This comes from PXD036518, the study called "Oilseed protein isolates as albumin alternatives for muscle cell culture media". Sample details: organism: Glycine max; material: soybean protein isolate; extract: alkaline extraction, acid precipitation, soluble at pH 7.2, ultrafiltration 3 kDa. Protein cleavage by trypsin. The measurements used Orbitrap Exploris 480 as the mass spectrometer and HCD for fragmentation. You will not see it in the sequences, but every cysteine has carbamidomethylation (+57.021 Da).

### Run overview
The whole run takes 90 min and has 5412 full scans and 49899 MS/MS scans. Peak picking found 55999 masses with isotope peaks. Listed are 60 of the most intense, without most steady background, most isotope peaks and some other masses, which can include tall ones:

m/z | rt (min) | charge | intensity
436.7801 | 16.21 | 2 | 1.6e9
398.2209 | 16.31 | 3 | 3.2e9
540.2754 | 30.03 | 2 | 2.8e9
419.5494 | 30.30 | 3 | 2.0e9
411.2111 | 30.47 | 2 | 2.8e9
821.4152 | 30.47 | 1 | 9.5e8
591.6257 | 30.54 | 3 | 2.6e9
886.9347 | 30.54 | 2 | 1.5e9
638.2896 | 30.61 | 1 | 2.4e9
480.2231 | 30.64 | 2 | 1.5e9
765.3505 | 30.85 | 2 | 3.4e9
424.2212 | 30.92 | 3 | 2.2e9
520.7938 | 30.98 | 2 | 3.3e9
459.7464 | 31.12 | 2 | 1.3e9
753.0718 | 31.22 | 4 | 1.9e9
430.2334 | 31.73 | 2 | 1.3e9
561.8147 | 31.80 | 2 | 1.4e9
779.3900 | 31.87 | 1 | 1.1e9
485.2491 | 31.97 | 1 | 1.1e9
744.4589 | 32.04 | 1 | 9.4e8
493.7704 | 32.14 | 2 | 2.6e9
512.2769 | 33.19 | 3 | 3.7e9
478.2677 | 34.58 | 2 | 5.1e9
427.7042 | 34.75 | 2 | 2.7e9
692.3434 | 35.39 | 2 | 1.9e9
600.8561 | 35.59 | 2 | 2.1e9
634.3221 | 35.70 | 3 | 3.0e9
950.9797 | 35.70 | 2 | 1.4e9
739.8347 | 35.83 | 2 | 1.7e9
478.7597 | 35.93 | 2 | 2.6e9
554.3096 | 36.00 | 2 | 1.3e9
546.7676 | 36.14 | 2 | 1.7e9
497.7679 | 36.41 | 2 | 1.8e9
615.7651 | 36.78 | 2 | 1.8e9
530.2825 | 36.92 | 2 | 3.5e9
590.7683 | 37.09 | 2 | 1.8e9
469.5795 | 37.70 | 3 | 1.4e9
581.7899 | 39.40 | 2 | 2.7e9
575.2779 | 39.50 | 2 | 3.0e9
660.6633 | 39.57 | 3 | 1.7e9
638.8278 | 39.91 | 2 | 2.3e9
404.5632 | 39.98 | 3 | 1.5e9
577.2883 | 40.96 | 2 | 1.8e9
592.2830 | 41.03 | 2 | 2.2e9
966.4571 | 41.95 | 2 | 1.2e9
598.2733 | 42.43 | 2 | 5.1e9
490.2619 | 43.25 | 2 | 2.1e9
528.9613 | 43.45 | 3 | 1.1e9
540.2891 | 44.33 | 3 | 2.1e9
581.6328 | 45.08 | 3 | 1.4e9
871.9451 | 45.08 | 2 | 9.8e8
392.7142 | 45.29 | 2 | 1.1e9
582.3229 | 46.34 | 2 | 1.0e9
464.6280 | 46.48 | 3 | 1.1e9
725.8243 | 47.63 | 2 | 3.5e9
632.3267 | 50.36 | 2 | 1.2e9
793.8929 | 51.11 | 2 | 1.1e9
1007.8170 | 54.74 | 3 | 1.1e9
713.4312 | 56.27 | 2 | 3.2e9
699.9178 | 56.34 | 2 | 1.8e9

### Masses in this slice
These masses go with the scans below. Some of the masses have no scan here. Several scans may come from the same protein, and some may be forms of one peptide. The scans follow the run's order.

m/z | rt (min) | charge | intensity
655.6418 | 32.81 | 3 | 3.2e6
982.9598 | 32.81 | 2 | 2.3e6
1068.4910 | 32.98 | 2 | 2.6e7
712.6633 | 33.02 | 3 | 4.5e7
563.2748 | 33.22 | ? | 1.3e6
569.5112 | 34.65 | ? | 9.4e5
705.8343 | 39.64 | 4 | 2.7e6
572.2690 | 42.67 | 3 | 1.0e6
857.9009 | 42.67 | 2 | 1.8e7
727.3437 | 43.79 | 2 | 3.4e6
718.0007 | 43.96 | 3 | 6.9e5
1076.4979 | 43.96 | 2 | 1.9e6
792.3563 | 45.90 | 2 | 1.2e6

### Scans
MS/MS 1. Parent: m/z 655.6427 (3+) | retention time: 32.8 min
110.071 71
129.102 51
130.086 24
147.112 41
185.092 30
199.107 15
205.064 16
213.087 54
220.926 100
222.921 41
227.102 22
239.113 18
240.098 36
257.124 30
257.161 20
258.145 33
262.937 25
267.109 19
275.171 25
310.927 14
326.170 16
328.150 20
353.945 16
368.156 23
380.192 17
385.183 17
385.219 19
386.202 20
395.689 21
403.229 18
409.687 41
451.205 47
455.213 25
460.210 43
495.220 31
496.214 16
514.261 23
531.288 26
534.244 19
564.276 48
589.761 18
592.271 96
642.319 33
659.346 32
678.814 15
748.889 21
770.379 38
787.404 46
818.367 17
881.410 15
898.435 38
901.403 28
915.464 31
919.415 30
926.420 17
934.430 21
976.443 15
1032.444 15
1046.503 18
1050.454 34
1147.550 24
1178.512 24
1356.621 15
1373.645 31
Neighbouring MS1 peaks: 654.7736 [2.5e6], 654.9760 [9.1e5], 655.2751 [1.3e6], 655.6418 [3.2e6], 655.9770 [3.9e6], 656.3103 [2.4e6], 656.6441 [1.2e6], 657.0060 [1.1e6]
Fragment matches: 147.11 (y1); 275.17 (y2); 403.23 (y3); 531.29 (y4); 659.35 (y5); 787.40 (y6); 915.46 (y7); 1046.50 (y8); 1147.55 (y9); 1373.65 (y11); 934.43 (y15++); 213.09 (b2); 326.17 (b3); 455.21 (b4); 592.27 (b5); 818.37 (b7); 409.69 (b7++); 919.42 (b8); 460.21 (b8++); 1050.45 (b9); 1178.51 (b10); 589.76 (b10++); 129.10 (y1-H2O); 130.09 (y1-NH3); 257.16 (y2-H2O); 258.15 (y2-NH3); 385.22 (y3-H2O); 386.20 (y3-NH3); 514.26 (y4-NH3); 642.32 (y5-NH3); 770.38 (y6-NH3); 898.44 (y7-NH3); 1356.62 (y11-NH3); 678.81 (y11-NH3++); 901.40 (b8-H2O); 451.21 (b8-H2O++); 1032.44 (b9-H2O); 185.09 (a2); 564.28 (a5); 199.11 (internal PE-CO); 227.10 (internal PE); 239.11 (internal EH-CO); 257.12 (internal QQ); 267.11 (internal EH); 328.15 (internal PET); 380.19 (internal IEH); 385.18 (internal QQQ); 495.22 (internal DIEH); 110.07 (imm. H)
Shortlist:
1. PDIEHPETMQQQQQQK, 0.99

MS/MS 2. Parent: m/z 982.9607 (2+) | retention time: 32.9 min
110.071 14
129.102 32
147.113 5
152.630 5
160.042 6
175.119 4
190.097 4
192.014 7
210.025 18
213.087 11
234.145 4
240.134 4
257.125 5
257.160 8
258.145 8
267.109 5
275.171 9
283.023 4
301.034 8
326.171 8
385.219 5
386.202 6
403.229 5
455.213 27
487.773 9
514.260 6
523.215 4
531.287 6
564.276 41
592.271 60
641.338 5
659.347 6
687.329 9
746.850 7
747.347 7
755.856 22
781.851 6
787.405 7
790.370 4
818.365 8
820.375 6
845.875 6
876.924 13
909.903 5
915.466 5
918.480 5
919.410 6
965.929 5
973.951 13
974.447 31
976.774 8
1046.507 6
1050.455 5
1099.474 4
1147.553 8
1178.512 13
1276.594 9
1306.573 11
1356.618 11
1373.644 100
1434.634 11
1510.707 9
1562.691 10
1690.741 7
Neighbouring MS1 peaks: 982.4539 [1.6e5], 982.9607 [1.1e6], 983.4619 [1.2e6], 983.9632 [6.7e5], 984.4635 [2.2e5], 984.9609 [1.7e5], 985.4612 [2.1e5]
The same neutral mass as scan 1, in a different charge state and at about the same time. Recurring here: that scan's y3, y4, y5, y6, y7, y8, y9 and y11.
Fragment matches: 147.11 (y1); 275.17 (y2); 403.23 (y3); 531.29 (y4); 659.35 (y5); 787.41 (y6); 915.47 (y7); 1046.51 (y8); 1147.55 (y9); 1276.59 (y10); 1373.64 (y11); 687.33 (y11++); 1510.71 (y12); 755.86 (y12++); 820.38 (y13++); 876.92 (y14++); 213.09 (b2); 326.17 (b3); 455.21 (b4); 592.27 (b5); 818.37 (b7); 919.41 (b8); 1050.46 (b9); 1178.51 (b10); 1306.57 (b11); 1434.63 (b12); 1562.69 (b13); 781.85 (b13++); 1690.74 (b14); 845.88 (b14++); 909.90 (b15++); 129.10 (y1-H2O); 257.16 (y2-H2O); 258.15 (y2-NH3); 385.22 (y3-H2O); 386.20 (y3-NH3); 514.26 (y4-NH3); 1356.62 (y11-NH3); 746.85 (y12-H2O++); 747.35 (y12-NH3++); 564.28 (a5); 790.37 (a7); 973.95 (precursor-H2O++); 974.45 (precursor-NH3++); 257.13 (internal QQ); 267.11 (internal EH); 110.07 (imm. H)
Shortlist:
1. PDIEHPETMQQQQQQK, 0.99

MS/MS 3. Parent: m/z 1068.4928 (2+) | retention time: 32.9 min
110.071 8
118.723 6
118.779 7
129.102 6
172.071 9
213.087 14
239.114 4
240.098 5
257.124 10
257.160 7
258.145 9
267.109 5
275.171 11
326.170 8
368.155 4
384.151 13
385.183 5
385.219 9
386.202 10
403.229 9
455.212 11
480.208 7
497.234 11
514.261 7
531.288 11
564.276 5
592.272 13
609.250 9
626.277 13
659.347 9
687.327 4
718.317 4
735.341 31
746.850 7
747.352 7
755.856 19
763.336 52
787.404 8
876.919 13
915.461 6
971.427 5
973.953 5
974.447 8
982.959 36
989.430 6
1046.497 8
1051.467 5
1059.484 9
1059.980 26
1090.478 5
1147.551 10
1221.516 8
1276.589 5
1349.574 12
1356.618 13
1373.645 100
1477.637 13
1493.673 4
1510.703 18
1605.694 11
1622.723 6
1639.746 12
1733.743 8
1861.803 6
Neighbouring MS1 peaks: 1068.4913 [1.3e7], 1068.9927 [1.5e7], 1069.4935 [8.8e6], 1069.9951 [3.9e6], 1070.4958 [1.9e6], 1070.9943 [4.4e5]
Against scan 2, the neutral mass is about 171.06 Da heavier. Shared peaks include that scan's y8, y9, y10, y11, y11++, y12, y12++ and y14++. Moved by the same mass: that scan's b2 to 384.15 (b4 here), b3 to 497.23 (b5 here), b4 to 626.28 (b6 here), b5 to 763.34 (b7 here), b7 to 989.43 (b9 here).
Fragment matches: 275.17 (y2); 403.23 (y3); 531.29 (y4); 659.35 (y5); 787.40 (y6); 915.46 (y7); 1046.50 (y8); 1147.55 (y9); 1276.59 (y10); 1373.65 (y11); 687.33 (y11++); 1510.70 (y12); 755.86 (y12++); 1639.75 (y13); 876.92 (y14++); 982.96 (y16++); 172.07 (b2); 384.15 (b4); 497.23 (b5); 626.28 (b6); 763.34 (b7); 989.43 (b9); 1090.48 (b10); 1221.52 (b11); 1349.57 (b12); 1477.64 (b13); 1605.69 (b14); 1733.74 (b15); 1861.80 (b16); 129.10 (y1-H2O); 257.16 (y2-H2O); 258.15 (y2-NH3); 385.22 (y3-H2O); 386.20 (y3-NH3); 514.26 (y4-NH3); 1356.62 (y11-NH3); 1493.67 (y12-NH3); 746.85 (y12-H2O++); 1622.72 (y13-NH3); 973.95 (y16-H2O++); 974.45 (y16-NH3++); 480.21 (b5-NH3); 609.25 (b6-NH3); 971.43 (b9-H2O); 735.34 (a7); 1059.48 (precursor-H2O++); 1059.98 (precursor-NH3++); 213.09 (internal PD); 239.11 (internal EH-CO); 257.12 (internal QQ); 267.11 (internal EH); 326.17 (internal PDI); 385.18 (internal QQQ); 455.21 (internal PDIE); 592.27 (internal PDIEH); 110.07 (imm. H); 747.35 (y12-H2O++ 13C)
Shortlist:
1. GNPDIEHPETMQQQQQQK, 0.99

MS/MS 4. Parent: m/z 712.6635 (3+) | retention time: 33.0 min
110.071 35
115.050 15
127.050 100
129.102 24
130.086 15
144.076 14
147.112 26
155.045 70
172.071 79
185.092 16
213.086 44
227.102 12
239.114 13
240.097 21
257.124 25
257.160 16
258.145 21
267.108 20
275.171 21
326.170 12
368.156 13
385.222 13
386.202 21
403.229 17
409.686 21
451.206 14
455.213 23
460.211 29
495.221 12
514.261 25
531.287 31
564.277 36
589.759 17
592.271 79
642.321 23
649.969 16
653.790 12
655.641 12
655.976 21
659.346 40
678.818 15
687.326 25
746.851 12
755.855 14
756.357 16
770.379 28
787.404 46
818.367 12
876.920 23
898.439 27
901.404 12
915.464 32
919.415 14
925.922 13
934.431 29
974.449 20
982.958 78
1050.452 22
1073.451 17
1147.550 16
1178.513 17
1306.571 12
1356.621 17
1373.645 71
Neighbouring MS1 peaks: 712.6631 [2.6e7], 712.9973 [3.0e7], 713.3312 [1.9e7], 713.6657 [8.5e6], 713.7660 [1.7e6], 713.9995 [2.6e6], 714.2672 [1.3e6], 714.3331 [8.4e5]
Same neutral mass as scan 3, in a different charge state and at about the same time. The peaks in common include scan 3's y6, y7, y9, y11, y11++, y12++, y14++ and y16++.
Fragment matches: 147.11 (y1); 275.17 (y2); 403.23 (y3); 531.29 (y4); 659.35 (y5); 787.40 (y6); 915.46 (y7); 1147.55 (y9); 1373.65 (y11); 687.33 (y11++); 755.86 (y12++); 876.92 (y14++); 934.43 (y15++); 982.96 (y16++); 655.64 (y16+++); 172.07 (b2); 495.22 (b9++); 129.10 (y1-H2O); 130.09 (y1-NH3); 257.16 (y2-H2O); 258.15 (y2-NH3); 385.22 (y3-H2O); 386.20 (y3-NH3); 514.26 (y4-NH3); 642.32 (y5-NH3); 770.38 (y6-NH3); 898.44 (y7-NH3); 1356.62 (y11-NH3); 678.82 (y11-NH3++); 746.85 (y12-H2O++); 925.92 (y15-NH3++); 974.45 (y16-NH3++); 155.05 (b2-NH3); 1073.45 (b10-NH3); 144.08 (a2); 185.09 (internal PD-CO); 213.09 (internal PD); 227.10 (internal PE); 239.11 (internal EH-CO); 257.12 (internal QQ); 267.11 (internal EH); 326.17 (internal PDI); 455.21 (internal PDIE); 592.27 (internal PDIEH); 110.07 (imm. H); 655.98 (y16+++ 13C); 756.36 (y12++ 13C)
Shortlist:
1. GNPDIEHPETMQQQQQQK, 0.99

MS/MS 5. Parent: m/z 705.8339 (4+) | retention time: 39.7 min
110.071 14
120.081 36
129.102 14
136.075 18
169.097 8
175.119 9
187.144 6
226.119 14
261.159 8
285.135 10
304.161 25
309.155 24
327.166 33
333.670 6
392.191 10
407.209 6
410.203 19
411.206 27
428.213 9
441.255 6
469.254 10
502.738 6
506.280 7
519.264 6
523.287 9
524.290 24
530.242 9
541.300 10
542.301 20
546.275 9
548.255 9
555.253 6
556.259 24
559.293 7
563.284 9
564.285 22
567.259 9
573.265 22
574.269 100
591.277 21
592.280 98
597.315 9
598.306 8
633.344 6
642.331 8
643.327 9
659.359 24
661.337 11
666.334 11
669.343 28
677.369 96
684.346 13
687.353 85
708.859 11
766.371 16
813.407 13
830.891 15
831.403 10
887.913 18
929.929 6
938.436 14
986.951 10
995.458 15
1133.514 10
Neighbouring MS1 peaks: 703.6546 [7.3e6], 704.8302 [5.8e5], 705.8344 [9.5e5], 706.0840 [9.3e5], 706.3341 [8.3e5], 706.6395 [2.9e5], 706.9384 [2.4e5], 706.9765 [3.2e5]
Fragment matches: 175.12 (y1); 304.16 (y2); 708.86 (y12++); 766.37 (y13++); 830.89 (y14++); 887.91 (y15++); 592.28 (y15+++); 938.44 (y16++); 995.46 (y17++); 285.14 (b2); 469.25 (b4); 597.32 (b5); 684.35 (b6); 929.93 (y16-NH3++); 986.95 (y17-NH3++); 666.33 (b6-H2O); 333.67 (b6-H2O++); 813.41 (b7-H2O); 407.21 (b7-H2O++); 110.07 (imm. H); 120.08 (imm. F)
Shortlist:
1. HFLAQSFNTNEDTAEKLRSPDDER, 0.99

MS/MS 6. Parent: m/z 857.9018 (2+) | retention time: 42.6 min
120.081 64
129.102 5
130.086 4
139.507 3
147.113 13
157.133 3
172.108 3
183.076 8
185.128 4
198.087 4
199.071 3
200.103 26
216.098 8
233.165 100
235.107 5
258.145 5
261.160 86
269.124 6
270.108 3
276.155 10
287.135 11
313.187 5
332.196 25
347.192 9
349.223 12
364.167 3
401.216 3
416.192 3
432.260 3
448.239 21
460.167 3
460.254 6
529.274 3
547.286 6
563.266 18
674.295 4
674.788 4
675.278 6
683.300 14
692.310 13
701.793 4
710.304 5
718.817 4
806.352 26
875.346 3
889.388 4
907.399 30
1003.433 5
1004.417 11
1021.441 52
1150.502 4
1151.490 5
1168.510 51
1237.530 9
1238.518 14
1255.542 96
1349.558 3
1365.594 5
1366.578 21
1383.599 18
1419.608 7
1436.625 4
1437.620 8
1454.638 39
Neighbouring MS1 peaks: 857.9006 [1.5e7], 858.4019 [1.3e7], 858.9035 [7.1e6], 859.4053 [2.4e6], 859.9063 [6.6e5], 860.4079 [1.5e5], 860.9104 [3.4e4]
Fragment matches: 147.11 (y1); 276.16 (y2); 347.19 (y3); 448.24 (y4); 563.27 (y5); 692.31 (y6); 806.35 (y7); 907.40 (y8); 1021.44 (y9); 1168.51 (y10); 1255.54 (y11); 1383.60 (y12); 1454.64 (y13); 261.16 (b2); 332.20 (b3); 460.25 (b4); 547.29 (b5); 129.10 (y1-H2O); 130.09 (y1-NH3); 258.15 (y2-H2O); 674.30 (y6-H2O); 675.28 (y6-NH3); 889.39 (y8-H2O); 1003.43 (y9-H2O); 1004.42 (y9-NH3); 1150.50 (y10-H2O); 1151.49 (y10-NH3); 1237.53 (y11-H2O); 1238.52 (y11-NH3); 1365.59 (y12-H2O); 1366.58 (y12-NH3); 683.30 (y12-H2O++); 1436.63 (y13-H2O); 1437.62 (y13-NH3); 718.82 (y13-H2O++); 529.27 (b5-H2O); 233.17 (a2); 432.26 (a4); 157.13 (internal LA-CO); 172.11 (internal AQ-CO); 185.13 (internal LA); 198.09 (internal QS-H2O); 200.10 (internal AQ); 216.10 (internal QS); 235.11 (internal SF); 269.12 (internal AQS-H2O); 287.14 (internal AQS); 313.19 (internal LAQ); 460.17 (internal TNED); 120.08 (imm. F)
Shortlist:
1. FLAQSFNTNEDTAEK, 0.99

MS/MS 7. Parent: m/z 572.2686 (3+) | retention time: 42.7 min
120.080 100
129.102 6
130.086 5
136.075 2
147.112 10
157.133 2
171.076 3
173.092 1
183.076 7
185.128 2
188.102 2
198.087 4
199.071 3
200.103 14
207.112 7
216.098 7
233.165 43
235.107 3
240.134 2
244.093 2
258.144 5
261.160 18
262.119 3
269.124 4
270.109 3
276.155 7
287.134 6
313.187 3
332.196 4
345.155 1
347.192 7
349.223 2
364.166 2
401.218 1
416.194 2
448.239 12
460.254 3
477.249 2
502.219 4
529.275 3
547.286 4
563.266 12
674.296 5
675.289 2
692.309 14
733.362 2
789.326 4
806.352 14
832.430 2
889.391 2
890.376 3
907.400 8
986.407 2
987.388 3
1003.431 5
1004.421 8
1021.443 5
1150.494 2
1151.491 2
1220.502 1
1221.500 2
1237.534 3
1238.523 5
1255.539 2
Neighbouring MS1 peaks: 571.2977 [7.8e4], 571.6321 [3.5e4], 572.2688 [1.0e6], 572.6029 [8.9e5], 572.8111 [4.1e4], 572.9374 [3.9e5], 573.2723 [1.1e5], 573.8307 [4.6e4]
The same neutral mass as scan 6, in a different charge state and at about the same time. Recurring here: scan 6's y3, y4, y5, y6, y7, y8, y9 and y11.
Fragment matches: 147.11 (y1); 276.16 (y2); 347.19 (y3); 448.24 (y4); 563.27 (y5); 692.31 (y6); 806.35 (y7); 907.40 (y8); 1021.44 (y9); 1255.54 (y11); 261.16 (b2); 332.20 (b3); 460.25 (b4); 547.29 (b5); 129.10 (y1-H2O); 130.09 (y1-NH3); 258.14 (y2-H2O); 674.30 (y6-H2O); 675.29 (y6-NH3); 789.33 (y7-NH3); 889.39 (y8-H2O); 890.38 (y8-NH3); 1003.43 (y9-H2O); 1004.42 (y9-NH3); 502.22 (y9-H2O++); 1150.49 (y10-H2O); 1151.49 (y10-NH3); 1237.53 (y11-H2O); 1238.52 (y11-NH3); 529.28 (b5-H2O); 233.17 (a2); 157.13 (internal LA-CO); 173.09 (internal TA); 185.13 (internal LA); 188.10 (internal QS-CO); 198.09 (internal QS-H2O); 200.10 (internal AQ); 207.11 (internal SF-CO); 216.10 (internal QS); 235.11 (internal SF); 244.09 (internal NE); 262.12 (internal FN); 269.12 (internal AQS-H2O); 287.13 (internal AQS); 313.19 (internal LAQ); 120.08 (imm. F)
Shortlist:
1. FLAQSFNTNEDTAEK, 0.99

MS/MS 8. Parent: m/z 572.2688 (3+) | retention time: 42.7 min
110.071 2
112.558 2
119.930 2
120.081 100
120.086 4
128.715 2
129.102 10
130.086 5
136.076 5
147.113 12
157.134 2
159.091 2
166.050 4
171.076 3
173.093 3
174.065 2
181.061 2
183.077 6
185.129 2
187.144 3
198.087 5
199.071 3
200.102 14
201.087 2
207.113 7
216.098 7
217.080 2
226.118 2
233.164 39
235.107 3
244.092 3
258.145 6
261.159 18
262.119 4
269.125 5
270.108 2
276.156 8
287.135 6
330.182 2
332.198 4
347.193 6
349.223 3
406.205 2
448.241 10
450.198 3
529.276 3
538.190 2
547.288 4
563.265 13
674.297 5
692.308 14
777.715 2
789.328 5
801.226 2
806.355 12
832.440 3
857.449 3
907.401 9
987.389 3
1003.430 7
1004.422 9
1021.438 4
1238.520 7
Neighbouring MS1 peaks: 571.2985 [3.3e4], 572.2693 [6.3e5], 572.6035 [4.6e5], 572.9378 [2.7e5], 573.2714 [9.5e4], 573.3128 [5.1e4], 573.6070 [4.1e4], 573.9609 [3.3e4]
Same precursor as scan 7 and at about the same time. Shared peaks include scan 7's y2, y3, y4, y5, y6, y7, y8 and y9.
Fragment matches: 147.11 (y1); 276.16 (y2); 347.19 (y3); 448.24 (y4); 563.27 (y5); 692.31 (y6); 806.36 (y7); 907.40 (y8); 1021.44 (y9); 261.16 (b2); 332.20 (b3); 547.29 (b5); 129.10 (y1-H2O); 130.09 (y1-NH3); 258.15 (y2-H2O); 674.30 (y6-H2O); 789.33 (y7-NH3); 1003.43 (y9-H2O); 1004.42 (y9-NH3); 1238.52 (y11-NH3); 529.28 (b5-H2O); 233.16 (a2); 157.13 (internal LA-CO); 173.09 (internal TA); 183.08 (internal AE-H2O); 185.13 (internal LA); 198.09 (internal QS-H2O); 199.07 (internal DT-H2O); 200.10 (internal AQ); 201.09 (internal AE); 207.11 (internal SF-CO); 216.10 (internal QS); 217.08 (internal DT); 235.11 (internal SF); 244.09 (internal NE); 262.12 (internal FN); 269.13 (internal AQS-H2O); 287.14 (internal AQS); 450.20 (internal SFNT); 120.08 (imm. F)
Shortlist:
1. FLAQSFNTNEDTAEK, 0.99

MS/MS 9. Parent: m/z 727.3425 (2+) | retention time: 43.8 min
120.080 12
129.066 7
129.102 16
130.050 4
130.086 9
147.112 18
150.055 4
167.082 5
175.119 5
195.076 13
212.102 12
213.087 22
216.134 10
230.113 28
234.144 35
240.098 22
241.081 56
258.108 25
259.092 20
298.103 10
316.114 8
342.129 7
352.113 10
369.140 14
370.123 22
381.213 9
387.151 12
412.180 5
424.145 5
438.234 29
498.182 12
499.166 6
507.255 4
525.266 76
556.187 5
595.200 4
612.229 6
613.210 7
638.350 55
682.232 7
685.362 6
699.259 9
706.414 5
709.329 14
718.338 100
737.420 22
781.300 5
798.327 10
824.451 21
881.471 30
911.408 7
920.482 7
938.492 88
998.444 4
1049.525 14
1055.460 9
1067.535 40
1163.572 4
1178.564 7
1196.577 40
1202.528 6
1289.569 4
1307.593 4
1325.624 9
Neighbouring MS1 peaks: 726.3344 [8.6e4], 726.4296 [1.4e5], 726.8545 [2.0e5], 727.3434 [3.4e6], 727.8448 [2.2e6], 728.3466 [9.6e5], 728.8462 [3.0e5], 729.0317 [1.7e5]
Fragment matches: 147.11 (y1); 234.14 (y2); 381.21 (y3); 438.23 (y4); 525.27 (y5); 638.35 (y6); 737.42 (y7); 824.45 (y8); 881.47 (y9); 938.49 (y10); 1067.54 (y11); 1196.58 (y12); 1325.62 (y13); 258.11 (b2); 387.15 (b3); 129.10 (y1-H2O); 130.09 (y1-NH3); 216.13 (y2-H2O); 507.26 (y5-H2O); 920.48 (y10-H2O); 1049.53 (y11-H2O); 1178.56 (y12-H2O); 240.10 (b2-H2O); 241.08 (b2-NH3); 369.14 (b3-H2O); 370.12 (b3-NH3); 498.18 (b4-H2O); 499.17 (b4-NH3); 556.19 (b5-NH3); 612.23 (b6-H2O); 613.21 (b6-NH3); 699.26 (b7-H2O); 798.33 (b8-H2O); 911.41 (b9-H2O); 998.44 (b10-H2O); 1055.46 (b11-H2O); 1202.53 (b12-H2O); 1289.57 (b13-H2O); 230.11 (a2); 718.34 (precursor-H2O++); 259.09 (internal EE); 298.10 (internal EEG-H2O); 316.11 (internal EEG); 120.08 (imm. F)
Shortlist:
1. QEEEGGSVLSGFSK, 0.99

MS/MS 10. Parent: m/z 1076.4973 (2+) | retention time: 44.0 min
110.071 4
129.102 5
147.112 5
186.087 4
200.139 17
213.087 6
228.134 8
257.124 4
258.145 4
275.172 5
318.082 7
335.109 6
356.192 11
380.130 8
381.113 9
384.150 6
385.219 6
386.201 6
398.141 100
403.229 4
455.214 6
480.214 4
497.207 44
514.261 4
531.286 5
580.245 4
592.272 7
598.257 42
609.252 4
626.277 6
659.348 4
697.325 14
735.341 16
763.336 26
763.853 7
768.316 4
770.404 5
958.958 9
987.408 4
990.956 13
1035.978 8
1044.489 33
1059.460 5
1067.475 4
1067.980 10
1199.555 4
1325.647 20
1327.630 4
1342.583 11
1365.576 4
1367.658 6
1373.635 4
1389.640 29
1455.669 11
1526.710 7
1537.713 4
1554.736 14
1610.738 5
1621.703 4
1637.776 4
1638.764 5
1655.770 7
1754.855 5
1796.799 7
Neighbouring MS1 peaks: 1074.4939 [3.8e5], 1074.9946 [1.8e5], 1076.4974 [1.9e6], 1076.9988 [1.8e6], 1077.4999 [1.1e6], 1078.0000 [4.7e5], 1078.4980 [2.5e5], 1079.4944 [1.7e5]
Compared with scan 3, the neutral mass is about 16.01 Da heavier. Shared peaks include that scan's b4, b6, b7, y2, y3, y4 and y5. Moved by the same mass, divided by the ion's charge: scan 3's b12 to 1365.58, b14 to 1621.70, y11 to 1389.64, y12 to 1526.71, y12++ to 763.85.
Fragment matches: 147.11 (y1); 275.17 (y2); 403.23 (y3); 531.29 (y4); 659.35 (y5); 1389.64 (y11); 1526.71 (y12); 763.85 (y12++); 990.96 (y16++); 384.15 (b4); 626.28 (b6); 763.34 (b7); 1365.58 (b12); 1621.70 (b14); 129.10 (y1-H2O); 258.15 (y2-NH3); 385.22 (y3-H2O); 386.20 (y3-NH3); 514.26 (y4-NH3); 1325.65 (y11-CH4SO); 958.96 (y16-CH4SO++); 480.21 (b5-NH3); 609.25 (b6-NH3); 735.34 (a7); 1044.49 (precursor-CH4SO++); 1067.48 (precursor-H2O++); 1067.98 (precursor-NH3++); 455.21 (internal PDIE); 592.27 (internal PDIEH); 110.07 (imm. H)
Shortlist:
1. GNPDIEHPETM(+15.99)QQQQQQK, 0.85
2. none of these, 0.15

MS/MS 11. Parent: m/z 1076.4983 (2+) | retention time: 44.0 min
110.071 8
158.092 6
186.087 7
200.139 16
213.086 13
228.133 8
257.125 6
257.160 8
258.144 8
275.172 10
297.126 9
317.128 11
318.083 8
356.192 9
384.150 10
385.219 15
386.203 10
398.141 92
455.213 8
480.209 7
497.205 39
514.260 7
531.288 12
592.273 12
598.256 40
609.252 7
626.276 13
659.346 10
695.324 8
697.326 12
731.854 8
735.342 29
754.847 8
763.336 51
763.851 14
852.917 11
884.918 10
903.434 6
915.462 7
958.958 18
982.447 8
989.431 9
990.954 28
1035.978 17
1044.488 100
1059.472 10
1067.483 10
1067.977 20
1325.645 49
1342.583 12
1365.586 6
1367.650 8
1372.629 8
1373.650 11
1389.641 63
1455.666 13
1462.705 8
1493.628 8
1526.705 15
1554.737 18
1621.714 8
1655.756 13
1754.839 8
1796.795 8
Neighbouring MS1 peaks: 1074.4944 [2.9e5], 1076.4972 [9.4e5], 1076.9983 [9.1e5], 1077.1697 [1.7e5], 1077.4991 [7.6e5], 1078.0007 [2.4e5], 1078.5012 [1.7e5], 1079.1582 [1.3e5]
Same precursor as scan 10 and at about the same time. Shared peaks include scan 10's b7, y2, y4, y5, y11, y12, y12++ and y16++.
Fragment matches: 275.17 (y2); 531.29 (y4); 659.35 (y5); 915.46 (y7); 1389.64 (y11); 695.32 (y11++); 1526.71 (y12); 763.85 (y12++); 1655.76 (y13); 884.92 (y14++); 990.95 (y16++); 384.15 (b4); 626.28 (b6); 763.34 (b7); 989.43 (b9); 1493.63 (b13); 257.16 (y2-H2O); 258.14 (y2-NH3); 385.22 (y3-H2O); 386.20 (y3-NH3); 514.26 (y4-NH3); 1325.65 (y11-CH4SO); 1462.71 (y12-CH4SO); 731.85 (y12-CH4SO++); 754.85 (y12-H2O++); 852.92 (y14-CH4SO++); 958.96 (y16-CH4SO++); 982.45 (y16-NH3++); 480.21 (b5-NH3); 609.25 (b6-NH3); 735.34 (a7); 1044.49 (precursor-CH4SO++); 1067.48 (precursor-H2O++); 1067.98 (precursor-NH3++); 455.21 (internal PDIE); 592.27 (internal PDIEH); 110.07 (imm. H)
Shortlist:
1. GNPDIEHPETM(+15.99)QQQQQQK, 0.90

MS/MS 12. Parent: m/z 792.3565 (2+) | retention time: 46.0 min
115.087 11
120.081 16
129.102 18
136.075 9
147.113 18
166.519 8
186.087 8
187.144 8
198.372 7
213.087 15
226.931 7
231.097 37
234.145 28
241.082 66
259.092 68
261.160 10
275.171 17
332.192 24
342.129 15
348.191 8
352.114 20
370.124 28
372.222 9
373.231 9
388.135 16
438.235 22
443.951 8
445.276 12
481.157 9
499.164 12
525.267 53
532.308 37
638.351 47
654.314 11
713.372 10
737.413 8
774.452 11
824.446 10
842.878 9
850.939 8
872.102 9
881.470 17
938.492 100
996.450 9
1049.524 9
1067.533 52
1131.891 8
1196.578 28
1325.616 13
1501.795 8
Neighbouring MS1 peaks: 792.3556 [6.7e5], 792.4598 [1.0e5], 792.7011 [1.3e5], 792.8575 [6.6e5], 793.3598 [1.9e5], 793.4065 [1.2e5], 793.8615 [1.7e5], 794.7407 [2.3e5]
Against scan 9, this peptide measures about 130.03 Da heavier. Shared peaks include that scan's y6, y7, y8, y9, y10, y11, y12 and y13. Shifted by that mass: that scan's b2 to 388.14 (b3 here).
Fragment matches: 147.11 (y1); 234.15 (y2); 438.24 (y4); 525.27 (y5); 638.35 (y6); 737.41 (y7); 824.45 (y8); 881.47 (y9); 938.49 (y10); 1067.53 (y11); 1196.58 (y12); 1325.62 (y13); 259.09 (b2); 388.14 (b3); 129.10 (y1-H2O); 1049.52 (y11-H2O); 654.31 (y13-H2O++); 241.08 (b2-H2O); 370.12 (b3-H2O); 499.16 (b4-H2O); 231.10 (a2); 120.08 (imm. F)
Shortlist:
1. Q(+0.98)Q(+0.98)EEEGGSVLSGFSK, 0.99

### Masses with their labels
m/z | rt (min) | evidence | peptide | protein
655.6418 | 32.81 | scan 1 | PDIEHPETMQQQQQQK | GY5
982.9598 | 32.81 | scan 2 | PDIEHPETMQQQQQQK | GY5
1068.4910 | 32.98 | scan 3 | GNPDIEHPETMQQQQQQK | GY5
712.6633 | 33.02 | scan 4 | GNPDIEHPETMQQQQQQK | GY5
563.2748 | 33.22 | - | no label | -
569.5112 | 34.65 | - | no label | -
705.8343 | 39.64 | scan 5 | HFLAQSFNTNEDTAEKLRSPDDER | GY5
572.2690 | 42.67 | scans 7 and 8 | FLAQSFNTNEDTAEK | GY5
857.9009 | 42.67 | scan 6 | FLAQSFNTNEDTAEK | GY5
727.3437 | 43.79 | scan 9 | QEEEGGSVLSGFSK | GY5
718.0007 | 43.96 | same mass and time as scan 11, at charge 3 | GNPDIEHPETM(+15.99)QQQQQQK | GY5
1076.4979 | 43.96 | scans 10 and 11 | GNPDIEHPETM(+15.99)QQQQQQK | GY5
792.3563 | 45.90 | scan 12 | Q(+0.98)Q(+0.98)EEEGGSVLSGFSK | GY5

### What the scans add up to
- Scans 1, 2, 3, 4, 5, 6, 7, 8, 9, 10, 11 and 12: 6 peptides of Glycinin G5 (GY5, P04347). These scans cover residues 191-208 and 220-258 of its 516 residues.